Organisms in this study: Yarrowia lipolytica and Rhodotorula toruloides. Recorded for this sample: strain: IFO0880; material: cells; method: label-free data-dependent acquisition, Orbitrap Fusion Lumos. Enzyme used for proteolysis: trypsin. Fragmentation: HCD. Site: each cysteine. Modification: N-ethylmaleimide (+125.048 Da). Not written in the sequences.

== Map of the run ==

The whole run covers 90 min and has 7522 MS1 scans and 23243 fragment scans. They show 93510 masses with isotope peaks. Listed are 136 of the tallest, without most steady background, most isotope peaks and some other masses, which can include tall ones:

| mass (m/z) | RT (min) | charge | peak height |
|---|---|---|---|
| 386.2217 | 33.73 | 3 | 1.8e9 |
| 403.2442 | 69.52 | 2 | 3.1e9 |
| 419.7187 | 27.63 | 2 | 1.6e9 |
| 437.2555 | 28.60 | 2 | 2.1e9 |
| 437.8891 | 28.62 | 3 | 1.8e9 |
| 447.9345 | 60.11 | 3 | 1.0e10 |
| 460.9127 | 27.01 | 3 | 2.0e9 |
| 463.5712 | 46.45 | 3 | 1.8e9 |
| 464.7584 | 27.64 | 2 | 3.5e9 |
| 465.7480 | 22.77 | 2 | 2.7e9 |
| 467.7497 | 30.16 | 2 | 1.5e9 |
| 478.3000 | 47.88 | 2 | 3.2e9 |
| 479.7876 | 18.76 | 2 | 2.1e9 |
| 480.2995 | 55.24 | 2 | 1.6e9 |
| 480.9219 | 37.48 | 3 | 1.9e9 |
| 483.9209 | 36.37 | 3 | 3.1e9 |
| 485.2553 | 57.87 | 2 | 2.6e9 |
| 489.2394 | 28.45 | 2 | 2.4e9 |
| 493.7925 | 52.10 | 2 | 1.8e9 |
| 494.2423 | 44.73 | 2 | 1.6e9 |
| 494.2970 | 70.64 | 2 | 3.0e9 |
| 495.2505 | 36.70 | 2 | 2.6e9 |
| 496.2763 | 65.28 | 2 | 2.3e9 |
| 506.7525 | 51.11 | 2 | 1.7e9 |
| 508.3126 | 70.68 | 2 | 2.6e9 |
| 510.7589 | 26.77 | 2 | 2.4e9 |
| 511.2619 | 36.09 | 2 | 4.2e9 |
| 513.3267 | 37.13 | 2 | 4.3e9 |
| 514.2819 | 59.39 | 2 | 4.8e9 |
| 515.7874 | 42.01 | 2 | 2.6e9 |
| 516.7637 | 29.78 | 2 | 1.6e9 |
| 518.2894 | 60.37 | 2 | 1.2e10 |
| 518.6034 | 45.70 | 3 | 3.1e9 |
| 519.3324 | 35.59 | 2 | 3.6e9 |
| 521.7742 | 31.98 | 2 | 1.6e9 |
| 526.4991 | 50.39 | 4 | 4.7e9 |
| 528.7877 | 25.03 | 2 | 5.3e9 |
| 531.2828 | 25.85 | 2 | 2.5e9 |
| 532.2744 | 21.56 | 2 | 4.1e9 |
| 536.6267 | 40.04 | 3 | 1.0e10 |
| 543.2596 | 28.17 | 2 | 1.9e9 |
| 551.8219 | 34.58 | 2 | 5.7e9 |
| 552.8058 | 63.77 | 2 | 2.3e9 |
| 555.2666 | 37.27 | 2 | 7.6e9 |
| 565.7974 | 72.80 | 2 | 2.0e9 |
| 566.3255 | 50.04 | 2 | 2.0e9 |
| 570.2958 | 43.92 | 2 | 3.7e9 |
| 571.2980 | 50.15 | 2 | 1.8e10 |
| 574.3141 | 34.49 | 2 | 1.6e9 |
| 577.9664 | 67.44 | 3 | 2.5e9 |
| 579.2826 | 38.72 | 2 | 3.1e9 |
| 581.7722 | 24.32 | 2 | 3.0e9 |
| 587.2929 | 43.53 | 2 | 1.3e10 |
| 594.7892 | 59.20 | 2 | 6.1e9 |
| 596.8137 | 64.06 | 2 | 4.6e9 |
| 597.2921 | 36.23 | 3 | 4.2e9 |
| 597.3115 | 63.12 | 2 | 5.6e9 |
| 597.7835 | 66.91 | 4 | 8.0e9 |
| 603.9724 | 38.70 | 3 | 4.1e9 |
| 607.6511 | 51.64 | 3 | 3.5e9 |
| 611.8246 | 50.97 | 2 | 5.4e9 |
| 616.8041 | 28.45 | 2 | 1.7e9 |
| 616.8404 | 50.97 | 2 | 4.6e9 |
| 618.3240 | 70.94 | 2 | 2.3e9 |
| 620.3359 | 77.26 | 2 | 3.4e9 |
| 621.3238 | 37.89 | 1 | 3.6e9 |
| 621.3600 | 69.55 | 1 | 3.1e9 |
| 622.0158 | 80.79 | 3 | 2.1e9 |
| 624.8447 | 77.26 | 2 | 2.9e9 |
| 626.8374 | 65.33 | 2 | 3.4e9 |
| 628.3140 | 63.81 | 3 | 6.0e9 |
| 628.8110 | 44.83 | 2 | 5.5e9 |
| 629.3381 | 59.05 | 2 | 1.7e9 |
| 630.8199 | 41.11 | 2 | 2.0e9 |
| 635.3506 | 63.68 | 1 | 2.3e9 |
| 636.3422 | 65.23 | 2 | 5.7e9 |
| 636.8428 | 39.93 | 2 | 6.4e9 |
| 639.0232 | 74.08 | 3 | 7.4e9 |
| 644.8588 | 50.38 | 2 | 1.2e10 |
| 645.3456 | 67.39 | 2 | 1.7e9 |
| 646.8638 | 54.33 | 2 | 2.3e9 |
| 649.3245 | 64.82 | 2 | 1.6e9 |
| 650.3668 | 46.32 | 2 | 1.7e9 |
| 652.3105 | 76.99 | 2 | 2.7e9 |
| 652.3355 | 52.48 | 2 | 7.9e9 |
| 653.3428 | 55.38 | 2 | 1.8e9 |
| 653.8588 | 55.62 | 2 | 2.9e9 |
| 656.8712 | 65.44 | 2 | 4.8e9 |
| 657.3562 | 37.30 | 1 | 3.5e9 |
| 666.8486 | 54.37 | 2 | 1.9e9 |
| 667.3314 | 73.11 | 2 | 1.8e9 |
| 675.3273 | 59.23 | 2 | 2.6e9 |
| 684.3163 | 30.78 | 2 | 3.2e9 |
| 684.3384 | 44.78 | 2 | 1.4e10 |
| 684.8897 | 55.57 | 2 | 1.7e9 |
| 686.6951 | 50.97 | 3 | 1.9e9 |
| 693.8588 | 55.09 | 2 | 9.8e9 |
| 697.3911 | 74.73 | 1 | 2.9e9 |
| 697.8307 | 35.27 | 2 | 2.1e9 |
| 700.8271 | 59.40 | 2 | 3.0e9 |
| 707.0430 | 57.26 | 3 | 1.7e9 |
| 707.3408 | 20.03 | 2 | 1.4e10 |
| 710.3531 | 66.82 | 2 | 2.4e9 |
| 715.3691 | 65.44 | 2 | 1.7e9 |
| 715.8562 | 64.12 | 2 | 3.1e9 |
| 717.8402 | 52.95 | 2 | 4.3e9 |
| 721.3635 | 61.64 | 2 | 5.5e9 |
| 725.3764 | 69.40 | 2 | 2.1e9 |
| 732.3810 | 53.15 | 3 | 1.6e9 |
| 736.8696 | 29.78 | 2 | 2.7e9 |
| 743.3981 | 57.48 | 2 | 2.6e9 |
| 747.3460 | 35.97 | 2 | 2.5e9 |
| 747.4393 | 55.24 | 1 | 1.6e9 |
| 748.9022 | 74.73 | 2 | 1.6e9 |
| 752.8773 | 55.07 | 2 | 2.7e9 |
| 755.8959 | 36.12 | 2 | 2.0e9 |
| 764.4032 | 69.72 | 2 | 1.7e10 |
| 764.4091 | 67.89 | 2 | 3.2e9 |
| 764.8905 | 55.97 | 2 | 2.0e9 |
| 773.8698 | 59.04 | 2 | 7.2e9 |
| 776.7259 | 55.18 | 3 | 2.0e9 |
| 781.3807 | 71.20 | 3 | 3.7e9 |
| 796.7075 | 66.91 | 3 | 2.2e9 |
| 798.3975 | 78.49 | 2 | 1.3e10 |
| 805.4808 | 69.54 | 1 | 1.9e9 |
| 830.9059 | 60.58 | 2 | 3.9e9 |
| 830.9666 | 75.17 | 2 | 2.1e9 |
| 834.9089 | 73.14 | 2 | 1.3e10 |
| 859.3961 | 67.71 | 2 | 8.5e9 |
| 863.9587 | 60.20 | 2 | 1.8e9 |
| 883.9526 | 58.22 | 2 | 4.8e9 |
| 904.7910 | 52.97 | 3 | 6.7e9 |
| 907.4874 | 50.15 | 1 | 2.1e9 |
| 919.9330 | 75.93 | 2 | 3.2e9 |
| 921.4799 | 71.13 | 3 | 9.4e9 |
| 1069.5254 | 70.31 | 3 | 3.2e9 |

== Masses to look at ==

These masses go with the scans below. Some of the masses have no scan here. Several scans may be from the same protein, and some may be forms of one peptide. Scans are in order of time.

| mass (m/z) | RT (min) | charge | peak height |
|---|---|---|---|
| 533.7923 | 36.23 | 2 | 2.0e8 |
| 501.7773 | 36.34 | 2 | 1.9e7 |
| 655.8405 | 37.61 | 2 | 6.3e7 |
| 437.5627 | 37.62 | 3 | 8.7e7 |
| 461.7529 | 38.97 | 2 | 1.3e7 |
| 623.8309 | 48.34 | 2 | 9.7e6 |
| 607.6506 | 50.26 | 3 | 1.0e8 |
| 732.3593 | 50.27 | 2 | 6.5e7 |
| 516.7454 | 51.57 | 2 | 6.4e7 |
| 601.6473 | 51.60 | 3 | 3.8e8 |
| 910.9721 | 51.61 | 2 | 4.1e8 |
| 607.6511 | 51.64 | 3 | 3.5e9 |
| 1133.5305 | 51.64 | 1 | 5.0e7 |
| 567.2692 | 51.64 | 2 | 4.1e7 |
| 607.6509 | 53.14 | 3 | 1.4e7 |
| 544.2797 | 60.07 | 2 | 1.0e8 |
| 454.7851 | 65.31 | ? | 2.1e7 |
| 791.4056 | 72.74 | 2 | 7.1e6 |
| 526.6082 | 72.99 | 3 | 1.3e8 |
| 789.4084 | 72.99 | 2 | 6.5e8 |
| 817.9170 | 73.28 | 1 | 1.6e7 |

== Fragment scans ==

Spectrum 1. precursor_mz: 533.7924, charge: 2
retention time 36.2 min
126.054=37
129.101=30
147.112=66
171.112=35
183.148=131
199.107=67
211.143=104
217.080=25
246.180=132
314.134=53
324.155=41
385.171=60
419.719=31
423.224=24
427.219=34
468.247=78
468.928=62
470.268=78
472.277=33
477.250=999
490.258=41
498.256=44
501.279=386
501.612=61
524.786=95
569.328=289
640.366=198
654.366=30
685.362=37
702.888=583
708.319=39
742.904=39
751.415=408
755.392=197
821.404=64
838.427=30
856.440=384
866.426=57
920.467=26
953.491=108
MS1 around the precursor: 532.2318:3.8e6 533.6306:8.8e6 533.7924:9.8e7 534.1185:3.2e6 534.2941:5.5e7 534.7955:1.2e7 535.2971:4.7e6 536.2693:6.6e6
Matched peaks:
y1 147.112
y2 246.180
y4 472.277
y5 569.328
y6 640.366
y7 755.392
y8 856.440
y9 953.491
y9++ 477.250
b2 211.143
b4 427.219
b5 498.256
b8 821.404
b9 920.467
y1-H2O 129.101
y8-H2O 838.427
y8-H2O++ 419.719
y9-H2O++ 468.247
a2 183.148
precursor-H2O++ 524.786
int PT-CO 171.112
int PT 199.107
int TD 217.080
int PTD 314.134
int PPE 324.155
int PTDA 385.171
int PPEV 423.224
Best hit: LPTDAPPEVK, 99%
Source protein: DNA-directed RNA polymerase subunit (FGENESH: predicted gene_5.196, A0A0K3CE40)

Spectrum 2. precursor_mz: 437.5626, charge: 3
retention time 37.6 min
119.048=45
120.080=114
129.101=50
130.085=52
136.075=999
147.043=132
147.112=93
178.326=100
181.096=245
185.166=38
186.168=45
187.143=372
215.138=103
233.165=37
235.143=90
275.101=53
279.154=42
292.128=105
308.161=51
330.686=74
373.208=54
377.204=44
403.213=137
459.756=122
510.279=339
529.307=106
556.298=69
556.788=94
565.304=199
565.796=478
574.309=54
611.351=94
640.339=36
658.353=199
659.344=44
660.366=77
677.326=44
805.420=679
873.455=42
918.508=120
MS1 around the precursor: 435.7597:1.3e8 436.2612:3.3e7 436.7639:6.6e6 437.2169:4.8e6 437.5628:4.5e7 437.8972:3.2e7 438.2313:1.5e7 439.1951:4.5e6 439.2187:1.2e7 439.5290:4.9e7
Matched peaks:
y1 147.112
y3 373.208
y4 529.307
y5 658.353
y6 805.420
y6++ 403.213
y7 918.508
y7++ 459.756
y8++ 510.279
y9++ 574.309
b2 292.128
y1-H2O 129.101
y1-NH3 130.085
y5-H2O 640.339
y9-H2O++ 565.304
y9-NH3++ 565.796
b2-NH3 275.101
int TL-CO 187.143
int TL 215.138
imm(F) 120.080
imm(Y) 136.075
Best hit: YQTLFERPEK, 99%
Source protein: DNA-directed RNA polymerase subunit (FGENESH: predicted gene_5.196, A0A0K3CE40)

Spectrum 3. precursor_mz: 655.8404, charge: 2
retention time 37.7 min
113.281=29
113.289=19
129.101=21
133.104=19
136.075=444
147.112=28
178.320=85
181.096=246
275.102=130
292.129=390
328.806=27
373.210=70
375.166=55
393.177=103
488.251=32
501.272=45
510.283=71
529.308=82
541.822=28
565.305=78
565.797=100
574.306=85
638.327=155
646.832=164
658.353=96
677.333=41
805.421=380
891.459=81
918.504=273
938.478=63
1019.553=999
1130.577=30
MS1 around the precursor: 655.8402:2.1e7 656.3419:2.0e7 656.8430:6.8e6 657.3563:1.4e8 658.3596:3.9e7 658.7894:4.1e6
Same neutral mass as scan 2, at another charge and at about the same time. The peaks in common include scan 2's y1, y3, y4, y5, y6, y7, y8++ and y9++.
Matched peaks:
y1 147.112
y3 373.210
y4 529.308
y5 658.353
y6 805.421
y7 918.504
y8 1019.553
y8++ 510.283
y9++ 574.306
b2 292.129
b3 393.177
b7 938.478
y1-H2O 129.101
y8-H2O++ 501.272
y9-NH3 1130.577
y9-H2O++ 565.305
y9-NH3++ 565.797
b2-NH3 275.102
b3-H2O 375.166
b4-H2O 488.251
precursor-H2O++ 646.832
imm(Y) 136.075
Best hit: YQTLFERPEK, 99%
Source protein: DNA-directed RNA polymerase subunit (FGENESH: predicted gene_5.196, A0A0K3CE40)

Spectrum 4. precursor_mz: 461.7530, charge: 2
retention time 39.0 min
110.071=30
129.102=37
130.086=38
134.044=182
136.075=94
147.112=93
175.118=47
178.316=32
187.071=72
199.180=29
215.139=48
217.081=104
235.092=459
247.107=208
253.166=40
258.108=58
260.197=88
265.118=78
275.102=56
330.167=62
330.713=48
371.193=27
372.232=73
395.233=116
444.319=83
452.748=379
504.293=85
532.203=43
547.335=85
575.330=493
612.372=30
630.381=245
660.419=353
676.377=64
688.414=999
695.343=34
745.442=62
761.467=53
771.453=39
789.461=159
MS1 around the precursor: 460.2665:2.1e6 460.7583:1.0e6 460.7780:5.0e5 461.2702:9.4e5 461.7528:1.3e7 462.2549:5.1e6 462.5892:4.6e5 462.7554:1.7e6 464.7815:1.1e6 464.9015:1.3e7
Matched peaks:
y1 134.044
y2 235.092
b4 504.293
b5 575.330
b6 688.414
b7 789.461
b7++ 395.233
y2-H2O 217.081
y3-H2O 330.167
b2-NH3 253.166
b7-H2O 771.453
a5 547.335
a6 660.419
a7 761.467
precursor-H2O++ 452.748
int LT 215.139
imm(Y) 136.075
Best hit: IRYAALTD, 95%
Source protein: Hsp90 protein-domain containing protein (AAT19DRAFT_11492, A0A2S9ZWY4)

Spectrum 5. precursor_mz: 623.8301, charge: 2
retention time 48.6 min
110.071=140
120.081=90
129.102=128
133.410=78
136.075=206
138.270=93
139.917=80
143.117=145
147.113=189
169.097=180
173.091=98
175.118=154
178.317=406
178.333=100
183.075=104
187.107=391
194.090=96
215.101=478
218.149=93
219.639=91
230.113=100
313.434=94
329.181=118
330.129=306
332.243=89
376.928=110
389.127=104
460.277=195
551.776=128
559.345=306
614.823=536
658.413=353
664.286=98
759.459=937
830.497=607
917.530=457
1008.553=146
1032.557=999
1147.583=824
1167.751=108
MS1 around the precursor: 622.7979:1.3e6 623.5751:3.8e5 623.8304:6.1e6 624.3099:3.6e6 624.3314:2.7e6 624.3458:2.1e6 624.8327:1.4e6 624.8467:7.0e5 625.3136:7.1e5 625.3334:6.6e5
Matched peaks:
y1 147.113
y2 218.149
y4 460.277
y5 559.345
y6 658.413
y7 759.459
y8 830.497
y9 917.530
y10 1032.557
y11 1147.583
b2 215.101
b3 330.129
y1-H2O 129.102
a2 187.107
precursor-H2O++ 614.823
int AT 173.091
int DDSA 389.127
Best hit: VDDSATVVELAK, 99%
Source protein: E3 ubiquitin-protein ligase listerin (FGENESH: predicted gene_7.520, A0A0K3CF04)

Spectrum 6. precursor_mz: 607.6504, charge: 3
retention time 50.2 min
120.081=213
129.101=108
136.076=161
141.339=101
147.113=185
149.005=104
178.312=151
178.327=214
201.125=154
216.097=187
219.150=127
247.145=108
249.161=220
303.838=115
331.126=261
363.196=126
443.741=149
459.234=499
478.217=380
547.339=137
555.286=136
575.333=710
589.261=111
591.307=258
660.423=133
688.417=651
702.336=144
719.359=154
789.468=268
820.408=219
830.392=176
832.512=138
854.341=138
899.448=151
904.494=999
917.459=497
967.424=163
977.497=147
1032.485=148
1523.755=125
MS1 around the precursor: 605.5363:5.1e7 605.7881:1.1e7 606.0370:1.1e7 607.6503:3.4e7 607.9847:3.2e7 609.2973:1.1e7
Against scan 4, this peptide measures about 898.44 Da heavier. The peaks in common include that scan's b5, b6 and b7. Moved by the same mass: that scan's y1 to 1032.485 (y9 here).
Matched peaks:
y1 147.113
y4 478.217
y5 591.307
y6 719.359
y7 820.408
y8 917.459
y8++ 459.234
y9 1032.485
b5 575.333
b6 688.417
b7 789.468
b8 904.494
y1-H2O 129.101
y6-NH3 702.336
y8-H2O 899.448
b8-H2O++ 443.741
a5 547.339
a6 660.423
imm(Y) 136.076
Best hit: IRYAALTDPTQLDSEK, 99%
Source protein: Hsp90 protein-domain containing protein (AAT19DRAFT_11492, A0A2S9ZWY4)

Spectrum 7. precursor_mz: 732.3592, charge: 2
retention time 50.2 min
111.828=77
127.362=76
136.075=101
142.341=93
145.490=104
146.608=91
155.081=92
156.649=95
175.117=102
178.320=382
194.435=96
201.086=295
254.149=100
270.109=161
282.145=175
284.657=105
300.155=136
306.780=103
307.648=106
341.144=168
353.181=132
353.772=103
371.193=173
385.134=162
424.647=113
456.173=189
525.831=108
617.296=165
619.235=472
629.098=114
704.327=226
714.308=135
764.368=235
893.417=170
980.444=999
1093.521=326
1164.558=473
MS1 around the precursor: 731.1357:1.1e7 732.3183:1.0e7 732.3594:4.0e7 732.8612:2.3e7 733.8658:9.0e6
Matched peaks:
y1 175.117
y5 617.296
y6 764.368
y7 893.417
y8 980.444
y9 1093.521
y10 1164.558
b2 201.086
b3 300.155
b4 371.193
b3-H2O 282.145
b4-H2O 353.181
Best hit: EAVAISEFEANQR, 99%
Source protein: DNA-directed RNA polymerase subunit (FGENESH: predicted gene_5.196, A0A0K3CE40)

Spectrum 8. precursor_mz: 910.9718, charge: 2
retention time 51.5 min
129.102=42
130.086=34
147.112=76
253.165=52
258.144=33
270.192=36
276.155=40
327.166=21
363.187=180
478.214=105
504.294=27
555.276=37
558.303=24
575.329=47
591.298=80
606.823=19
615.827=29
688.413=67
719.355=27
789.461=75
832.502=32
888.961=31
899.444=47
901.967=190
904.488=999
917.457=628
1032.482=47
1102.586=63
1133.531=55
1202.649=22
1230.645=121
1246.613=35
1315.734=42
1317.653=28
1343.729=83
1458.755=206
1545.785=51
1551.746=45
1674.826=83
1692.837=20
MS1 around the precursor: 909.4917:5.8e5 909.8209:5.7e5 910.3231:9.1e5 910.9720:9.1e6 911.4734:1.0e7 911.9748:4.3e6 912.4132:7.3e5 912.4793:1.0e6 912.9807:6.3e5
Same neutral mass as scan 6, in a different charge state. Shared peaks include that scan's b7, b8, y1, y4, y5, y6, y8 and y9.
Matched peaks:
y1 147.112
y2 276.155
y3 363.187
y4 478.214
y5 591.298
y6 719.355
y8 917.457
y9 1032.482
y10 1133.531
y11 1246.613
y12 1317.653
y14 1551.746
b2 270.192
b4 504.294
b5 575.329
b6 688.413
b7 789.461
b8 904.488
b10 1102.586
b11 1230.645
b11++ 615.827
b12 1343.729
b13 1458.755
b14 1545.785
b15 1674.826
y1-H2O 129.102
y1-NH3 130.086
y2-H2O 258.144
y8-H2O 899.444
b2-NH3 253.165
b5-NH3 558.303
b11-H2O++ 606.823
a11 1202.649
a12 1315.734
precursor-H2O++ 901.967
int PTQ 327.166
int PTQLD 555.276
Best hit: IRYAALTDPTQLDSEK, 99%
Source protein: Hsp90 protein-domain containing protein (AAT19DRAFT_11492, A0A2S9ZWY4)

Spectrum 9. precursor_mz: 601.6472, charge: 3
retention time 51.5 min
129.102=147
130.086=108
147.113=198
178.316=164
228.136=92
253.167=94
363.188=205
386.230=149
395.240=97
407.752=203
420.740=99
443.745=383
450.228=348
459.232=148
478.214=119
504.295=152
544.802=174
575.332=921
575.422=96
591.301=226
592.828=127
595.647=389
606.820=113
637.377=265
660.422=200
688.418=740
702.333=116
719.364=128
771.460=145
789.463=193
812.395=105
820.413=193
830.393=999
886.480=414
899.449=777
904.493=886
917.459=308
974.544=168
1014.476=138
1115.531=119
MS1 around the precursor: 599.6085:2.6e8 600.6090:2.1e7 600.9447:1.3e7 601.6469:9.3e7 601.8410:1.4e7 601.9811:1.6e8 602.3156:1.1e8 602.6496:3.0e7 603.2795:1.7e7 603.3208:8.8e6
Relative to scan 8, the neutral mass is about 18.01 Da lighter. Recurring here: scan 8's b6, b7, y1, y3, y4, y5, y6 and y8. Shifted by that mass, divided by the ion's charge: that scan's b8 to 886.480, b11++ to 606.820, y9 to 1014.476, y10 to 1115.531.
Matched peaks:
y1 147.113
y3 363.188
y4 478.214
y5 591.301
y6 719.364
y7 820.413
y8 917.459
y8++ 459.232
y9 1014.476
y10 1115.531
b4 504.295
b5 575.332
b6 688.418
b7 789.463
b7++ 395.240
b8 886.480
b8++ 443.745
b11++ 606.820
y1-H2O 129.102
y1-NH3 130.086
y6-NH3 702.333
y8-H2O 899.449
y8-H2O++ 450.228
b2-NH3 253.167
b7-H2O 771.460
b7-H2O++ 386.230
a6 660.422
precursor-H2O+++ 595.647
Best hit: IRYAALTD(-18.01)PTQLDSEK, 80%
Source protein: Hsp90 protein-domain containing protein (AAT19DRAFT_11492, A0A2S9ZWY4), if the peptide is right

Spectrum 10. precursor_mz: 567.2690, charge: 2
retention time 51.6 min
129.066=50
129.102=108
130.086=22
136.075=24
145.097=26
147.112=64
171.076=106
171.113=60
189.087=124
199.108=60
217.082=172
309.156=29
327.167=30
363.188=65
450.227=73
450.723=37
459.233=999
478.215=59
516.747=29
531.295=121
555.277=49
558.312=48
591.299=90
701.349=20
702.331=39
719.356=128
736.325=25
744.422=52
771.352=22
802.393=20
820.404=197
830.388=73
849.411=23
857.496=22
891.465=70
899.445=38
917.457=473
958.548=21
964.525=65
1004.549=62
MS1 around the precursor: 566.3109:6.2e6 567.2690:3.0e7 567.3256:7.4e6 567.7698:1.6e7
Compared with scan 8, this peptide measures about 687.41 Da lighter. The two peak together, so the shorter may have broken off the longer in the ion source. Shared peaks include that scan's y1, y3, y4, y5, y6 and y8. Moved by the same mass: that scan's b8 to 217.082 (b2 here), b13 to 771.352 (b7 here).
Matched peaks:
y1 147.112
y3 363.188
y4 478.215
y5 591.299
y6 719.356
y7 820.404
y8 917.457
y8++ 459.233
y9++ 516.747
b2 217.082
b7 771.352
y1-H2O 129.102
y1-NH3 130.086
y6-H2O 701.349
y6-NH3 702.331
y7-H2O 802.393
y8-H2O 899.445
y8-H2O++ 450.227
y8-NH3++ 450.723
a2 189.087
int PT-CO 171.113
int PT 199.108
int PTQ-H2O 309.156
int PTQ 327.167
int PTQLD 555.277
Best hit: TDPTQLDSEK, 99%
Source protein: Hsp90 protein-domain containing protein (AAT19DRAFT_11492, A0A2S9ZWY4)

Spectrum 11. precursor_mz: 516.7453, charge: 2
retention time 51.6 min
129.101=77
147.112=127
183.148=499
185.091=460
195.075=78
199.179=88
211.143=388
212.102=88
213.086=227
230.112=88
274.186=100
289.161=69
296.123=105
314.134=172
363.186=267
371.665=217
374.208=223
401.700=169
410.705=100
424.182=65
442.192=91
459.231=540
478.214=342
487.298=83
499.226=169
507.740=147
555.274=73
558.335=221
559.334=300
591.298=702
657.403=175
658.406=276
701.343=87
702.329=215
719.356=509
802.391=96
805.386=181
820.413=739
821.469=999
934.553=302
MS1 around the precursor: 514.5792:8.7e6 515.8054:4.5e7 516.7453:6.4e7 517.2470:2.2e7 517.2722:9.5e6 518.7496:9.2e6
Relative to scan 10, this peptide measures about 101.05 Da lighter. Recurring here: that scan's y1, y3, y4, y5, y6 and y8++.
Matched peaks:
y1 147.112
y3 363.186
y4 478.214
y5 591.298
y6 719.356
y7++ 410.705
y8++ 459.231
b2 213.086
b3 314.134
b4 442.192
b5 555.274
y1-H2O 129.101
y6-H2O 701.343
y6-NH3 702.329
y7-H2O 802.391
y7-H2O++ 401.700
b2-H2O 195.075
b3-H2O 296.123
b4-H2O 424.182
a2 185.091
precursor-H2O++ 507.740
int TQ-H2O 212.102
int TQ 230.112
Best hit: DPTQLDSEK, 99%
Source protein: Hsp90 protein-domain containing protein (AAT19DRAFT_11492, A0A2S9ZWY4)

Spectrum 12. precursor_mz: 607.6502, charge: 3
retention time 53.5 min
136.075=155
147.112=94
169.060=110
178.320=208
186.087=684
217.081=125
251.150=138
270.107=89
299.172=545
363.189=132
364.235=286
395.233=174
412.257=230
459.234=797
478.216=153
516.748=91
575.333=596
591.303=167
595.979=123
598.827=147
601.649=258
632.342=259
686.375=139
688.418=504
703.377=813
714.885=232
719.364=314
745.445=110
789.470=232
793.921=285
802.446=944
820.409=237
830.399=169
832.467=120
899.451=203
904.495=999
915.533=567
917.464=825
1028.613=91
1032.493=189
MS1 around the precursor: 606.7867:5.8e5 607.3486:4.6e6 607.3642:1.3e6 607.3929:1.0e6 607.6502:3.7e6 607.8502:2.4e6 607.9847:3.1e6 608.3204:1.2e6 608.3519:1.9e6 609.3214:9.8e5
Same neutral mass as scan 8, at another charge, but 2 min later. Shared peaks include that scan's b8, y1, y3, y4, y5, y6, y8 and y9.
Matched peaks:
y1 147.112
y3 363.189
y4 478.216
y5 591.303
y6 719.364
y7 820.409
y8 917.464
y8++ 459.234
y9 1032.493
y9++ 516.748
b5 575.333
b6 688.418
b7 789.470
b7++ 395.233
b8 904.495
y8-H2O 899.451
precursor-H2O+++ 601.649
int TD 217.081
imm(Y) 136.075
Best hit: IRYAALTDPTQLDSEK, 99%
Source protein: Hsp90 protein-domain containing protein (AAT19DRAFT_11492, A0A2S9ZWY4)
Apparently also in the isolation window: ANILVATDVAAR [z=2] - b2 186.087, b3 299.172, b4 412.257, y6 632.342, y7 703.377, y8 802.446, y9 915.533, y10 1028.613

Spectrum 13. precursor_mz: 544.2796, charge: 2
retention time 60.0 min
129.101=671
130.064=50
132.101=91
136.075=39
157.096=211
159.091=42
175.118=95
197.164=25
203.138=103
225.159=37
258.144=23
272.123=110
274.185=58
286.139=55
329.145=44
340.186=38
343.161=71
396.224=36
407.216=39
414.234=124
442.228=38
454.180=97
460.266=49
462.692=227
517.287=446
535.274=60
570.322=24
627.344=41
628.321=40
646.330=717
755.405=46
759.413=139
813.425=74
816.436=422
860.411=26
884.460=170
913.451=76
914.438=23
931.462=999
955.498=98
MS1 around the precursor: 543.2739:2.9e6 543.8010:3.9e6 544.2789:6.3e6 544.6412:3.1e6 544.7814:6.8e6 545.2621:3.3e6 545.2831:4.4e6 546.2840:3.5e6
Matched peaks:
y1 175.118
y2 274.185
y3 460.266
y4 517.287
y5 646.330
y6 759.413
y7 816.436
y8 931.462
b2 157.096
b3 272.123
b4 329.145
b5 442.228
y5-H2O 628.321
y8-NH3 914.438
a2 129.101
a5 414.234
precursor-H2O++ 535.274
int DGL 286.139
imm(W) 159.091
Best hit: GVDGLEGWVR, 99%
Source protein: E3 ubiquitin-protein ligase listerin (FGENESH: predicted gene_7.520, A0A0K3CF04)

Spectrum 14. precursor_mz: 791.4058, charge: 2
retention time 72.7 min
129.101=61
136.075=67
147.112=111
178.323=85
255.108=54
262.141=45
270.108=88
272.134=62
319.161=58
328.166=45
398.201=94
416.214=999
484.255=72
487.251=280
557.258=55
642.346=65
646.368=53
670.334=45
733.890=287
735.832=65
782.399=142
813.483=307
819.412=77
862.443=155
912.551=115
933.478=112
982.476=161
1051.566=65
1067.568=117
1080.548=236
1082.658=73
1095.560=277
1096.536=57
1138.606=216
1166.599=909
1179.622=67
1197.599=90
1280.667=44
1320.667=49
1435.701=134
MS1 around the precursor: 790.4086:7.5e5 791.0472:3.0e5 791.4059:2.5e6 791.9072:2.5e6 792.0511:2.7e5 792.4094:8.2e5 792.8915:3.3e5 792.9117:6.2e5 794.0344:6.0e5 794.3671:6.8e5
Matched peaks:
y1 147.112
y2 262.141
y3 319.161
y4 416.214
y5 487.251
y10 1197.599
y12++ 733.890
b2 272.134
b6 819.412
b7 982.476
b8 1095.560
b9 1166.599
b11 1320.667
b12 1435.701
y1-H2O 129.101
y4-H2O 398.201
b2-NH3 255.108
a8 1067.568
a9 1138.606
precursor-H2O++ 782.399
int PGD 270.108
imm(Y) 136.075
Best hit: DRIPFW(+3.99)YIAPGDK, 80%
Source protein: DNA-directed RNA polymerase subunit (FGENESH: predicted gene_5.196, A0A0K3CE40), if the peptide is right

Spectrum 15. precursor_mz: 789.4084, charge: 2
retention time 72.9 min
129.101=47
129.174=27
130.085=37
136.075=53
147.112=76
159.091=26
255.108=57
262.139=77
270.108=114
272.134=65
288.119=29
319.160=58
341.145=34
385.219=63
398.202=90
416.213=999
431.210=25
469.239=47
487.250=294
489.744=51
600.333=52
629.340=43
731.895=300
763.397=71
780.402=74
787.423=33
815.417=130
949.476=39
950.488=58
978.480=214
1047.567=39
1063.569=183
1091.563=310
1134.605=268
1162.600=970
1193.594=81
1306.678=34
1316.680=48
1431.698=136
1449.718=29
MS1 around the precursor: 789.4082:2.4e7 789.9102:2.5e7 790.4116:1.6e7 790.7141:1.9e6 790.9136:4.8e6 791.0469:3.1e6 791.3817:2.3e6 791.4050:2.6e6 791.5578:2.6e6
Matched peaks:
y1 147.112
y2 262.139
y3 319.160
y4 416.213
y5 487.250
y6 600.333
y7 763.397
y8 949.476
y10 1193.594
y11 1306.678
y12++ 731.895
b2 272.134
b3 385.219
b5 629.340
b6 815.417
b7 978.480
b7++ 489.744
b8 1091.563
b9 1162.600
b11 1316.680
b12 1431.698
y1-H2O 129.101
y1-NH3 130.085
y4-H2O 398.202
y5-H2O 469.239
b2-NH3 255.108
a6 787.423
a7 950.488
a8 1063.569
a9 1134.605
precursor-H2O++ 780.402
int PGD 270.108
int APGD 341.145
int PFW 431.210
imm(Y) 136.075
imm(W) 159.091
Best hit: DRIPFWYIAPGDK, 99%
Source protein: DNA-directed RNA polymerase subunit (FGENESH: predicted gene_5.196, A0A0K3CE40)

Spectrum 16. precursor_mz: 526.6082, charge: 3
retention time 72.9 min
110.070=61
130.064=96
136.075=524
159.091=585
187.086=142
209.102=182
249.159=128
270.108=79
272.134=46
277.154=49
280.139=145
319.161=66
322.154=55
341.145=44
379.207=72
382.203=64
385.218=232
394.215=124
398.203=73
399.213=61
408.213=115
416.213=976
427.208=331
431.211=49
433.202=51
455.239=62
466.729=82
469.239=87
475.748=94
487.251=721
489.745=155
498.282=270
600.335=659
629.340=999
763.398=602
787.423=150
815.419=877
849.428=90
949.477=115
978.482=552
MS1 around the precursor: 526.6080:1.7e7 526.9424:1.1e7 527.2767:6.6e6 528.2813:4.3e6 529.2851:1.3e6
The same neutral mass as scan 15, at another charge and at about the same time. Recurring here: scan 15's b7, b7++, y3, y4, y5, y6, y7 and y8.
Matched peaks:
y3 319.161
y4 416.213
y5 487.251
y6 600.335
y7 763.398
y7++ 382.203
y8 949.477
b2 272.134
b3 385.218
b5 629.340
b6 815.419
b6++ 408.213
b7 978.482
b7++ 489.745
y4-H2O 398.203
y5-H2O 469.239
y8-NH3++ 466.729
a6 787.423
int YI-CO 249.159
int PGD 270.108
int YI 277.154
int APGD 341.145
int PFW 431.211
imm(Y) 136.075
imm(W) 159.091
Best hit: DRIPFWYIAPGDK, 99%
Source protein: DNA-directed RNA polymerase subunit (FGENESH: predicted gene_5.196, A0A0K3CE40)

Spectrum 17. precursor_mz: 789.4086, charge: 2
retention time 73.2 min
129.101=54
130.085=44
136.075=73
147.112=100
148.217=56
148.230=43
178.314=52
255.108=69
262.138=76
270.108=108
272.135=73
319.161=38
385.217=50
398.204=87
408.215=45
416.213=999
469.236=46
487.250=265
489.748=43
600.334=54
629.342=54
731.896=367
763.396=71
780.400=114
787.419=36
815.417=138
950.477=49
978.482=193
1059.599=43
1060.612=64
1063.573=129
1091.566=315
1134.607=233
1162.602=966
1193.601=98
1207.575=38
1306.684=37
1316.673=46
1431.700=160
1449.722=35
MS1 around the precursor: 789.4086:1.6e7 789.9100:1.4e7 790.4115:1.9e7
The same neutral mass as scan 16, in a different charge state and at about the same time. Recurring here: that scan's b6++, b7, b7++, y3, y4, y5, y6 and y7.
Matched peaks:
y1 147.112
y2 262.138
y3 319.161
y4 416.213
y5 487.250
y6 600.334
y7 763.396
y10 1193.601
y11 1306.684
y12++ 731.896
b2 272.135
b3 385.217
b5 629.342
b6 815.417
b6++ 408.215
b7 978.482
b7++ 489.748
b8 1091.566
b9 1162.602
b11 1316.673
b12 1431.700
y1-H2O 129.101
y1-NH3 130.085
y4-H2O 398.204
y5-H2O 469.236
b2-NH3 255.108
a6 787.419
a8 1063.573
a9 1134.607
precursor-H2O++ 780.400
int PGD 270.108
imm(Y) 136.075
Best hit: DRIPFWYIAPGDK, 99%
Source protein: DNA-directed RNA polymerase subunit (FGENESH: predicted gene_5.196, A0A0K3CE40)

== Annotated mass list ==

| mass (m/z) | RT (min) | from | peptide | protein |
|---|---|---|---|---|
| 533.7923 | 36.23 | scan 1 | LPTDAPPEVK | DNA-directed RNA polymerase subunit (A0A0K3CE40) |
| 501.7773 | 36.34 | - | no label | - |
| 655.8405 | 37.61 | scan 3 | YQTLFERPEK | DNA-directed RNA polymerase subunit (A0A0K3CE40) |
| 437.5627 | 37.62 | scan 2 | YQTLFERPEK | DNA-directed RNA polymerase subunit (A0A0K3CE40) |
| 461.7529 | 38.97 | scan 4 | IRYAALTD | Hsp90 protein-domain containing protein (A0A2S9ZWY4) |
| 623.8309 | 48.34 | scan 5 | VDDSATVVELAK | E3 ubiquitin-protein ligase listerin (A0A0K3CF04) |
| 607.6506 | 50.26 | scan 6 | IRYAALTDPTQLDSEK | Hsp90 protein-domain containing protein (A0A2S9ZWY4) |
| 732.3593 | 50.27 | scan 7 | EAVAISEFEANQR | DNA-directed RNA polymerase subunit (A0A0K3CE40) |
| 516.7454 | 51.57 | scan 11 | DPTQLDSEK | Hsp90 protein-domain containing protein (A0A2S9ZWY4) |
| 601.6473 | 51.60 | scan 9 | IRYAALTD(-18.01)PTQLDSEK (uncertain) | Hsp90 protein-domain containing protein (A0A2S9ZWY4), if the peptide is right |
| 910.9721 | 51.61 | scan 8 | IRYAALTDPTQLDSEK | Hsp90 protein-domain containing protein (A0A2S9ZWY4) |
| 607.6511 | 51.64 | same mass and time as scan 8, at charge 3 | IRYAALTDPTQLDSEK | Hsp90 protein-domain containing protein (A0A2S9ZWY4) |
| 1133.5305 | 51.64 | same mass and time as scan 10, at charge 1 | TDPTQLDSEK | Hsp90 protein-domain containing protein (A0A2S9ZWY4) |
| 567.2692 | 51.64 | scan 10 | TDPTQLDSEK | Hsp90 protein-domain containing protein (A0A2S9ZWY4) |
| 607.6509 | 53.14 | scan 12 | IRYAALTDPTQLDSEK | Hsp90 protein-domain containing protein (A0A2S9ZWY4) |
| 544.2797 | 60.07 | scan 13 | GVDGLEGWVR | E3 ubiquitin-protein ligase listerin (A0A0K3CF04) |
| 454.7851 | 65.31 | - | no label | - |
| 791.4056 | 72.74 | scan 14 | DRIPFW(+3.99)YIAPGDK (uncertain) | DNA-directed RNA polymerase subunit (A0A0K3CE40), if the peptide is right |
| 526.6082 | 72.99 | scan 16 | DRIPFWYIAPGDK | DNA-directed RNA polymerase subunit (A0A0K3CE40) |
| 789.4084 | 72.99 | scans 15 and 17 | DRIPFWYIAPGDK | DNA-directed RNA polymerase subunit (A0A0K3CE40) |
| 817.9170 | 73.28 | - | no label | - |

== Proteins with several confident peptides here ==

- Scans 1, 2, 3, 7, 15, 16 and 17: 4 peptides of DNA-directed RNA polymerase subunit (FGENESH: predicted gene_5.196, A0A0K3CE40). These scans cover residues 46-58, 239-248, 372-384 and 1787-1796 of its 1804 residues. Scan 14 may belong here too.
- Scans 4, 6, 8, 10, 11 and 12: 4 peptides of Hsp90 protein-domain containing protein (AAT19DRAFT_11492, A0A2S9ZWY4). These scans cover residues 144-159 of its 797 residues. Scan 9 may belong here too.
- Scans 5 and 13: 2 peptides of E3 ubiquitin-protein ligase listerin (FGENESH: predicted gene_7.520, A0A0K3CF04). These scans cover residues 109-118 and 543-554 of its 1755 residues.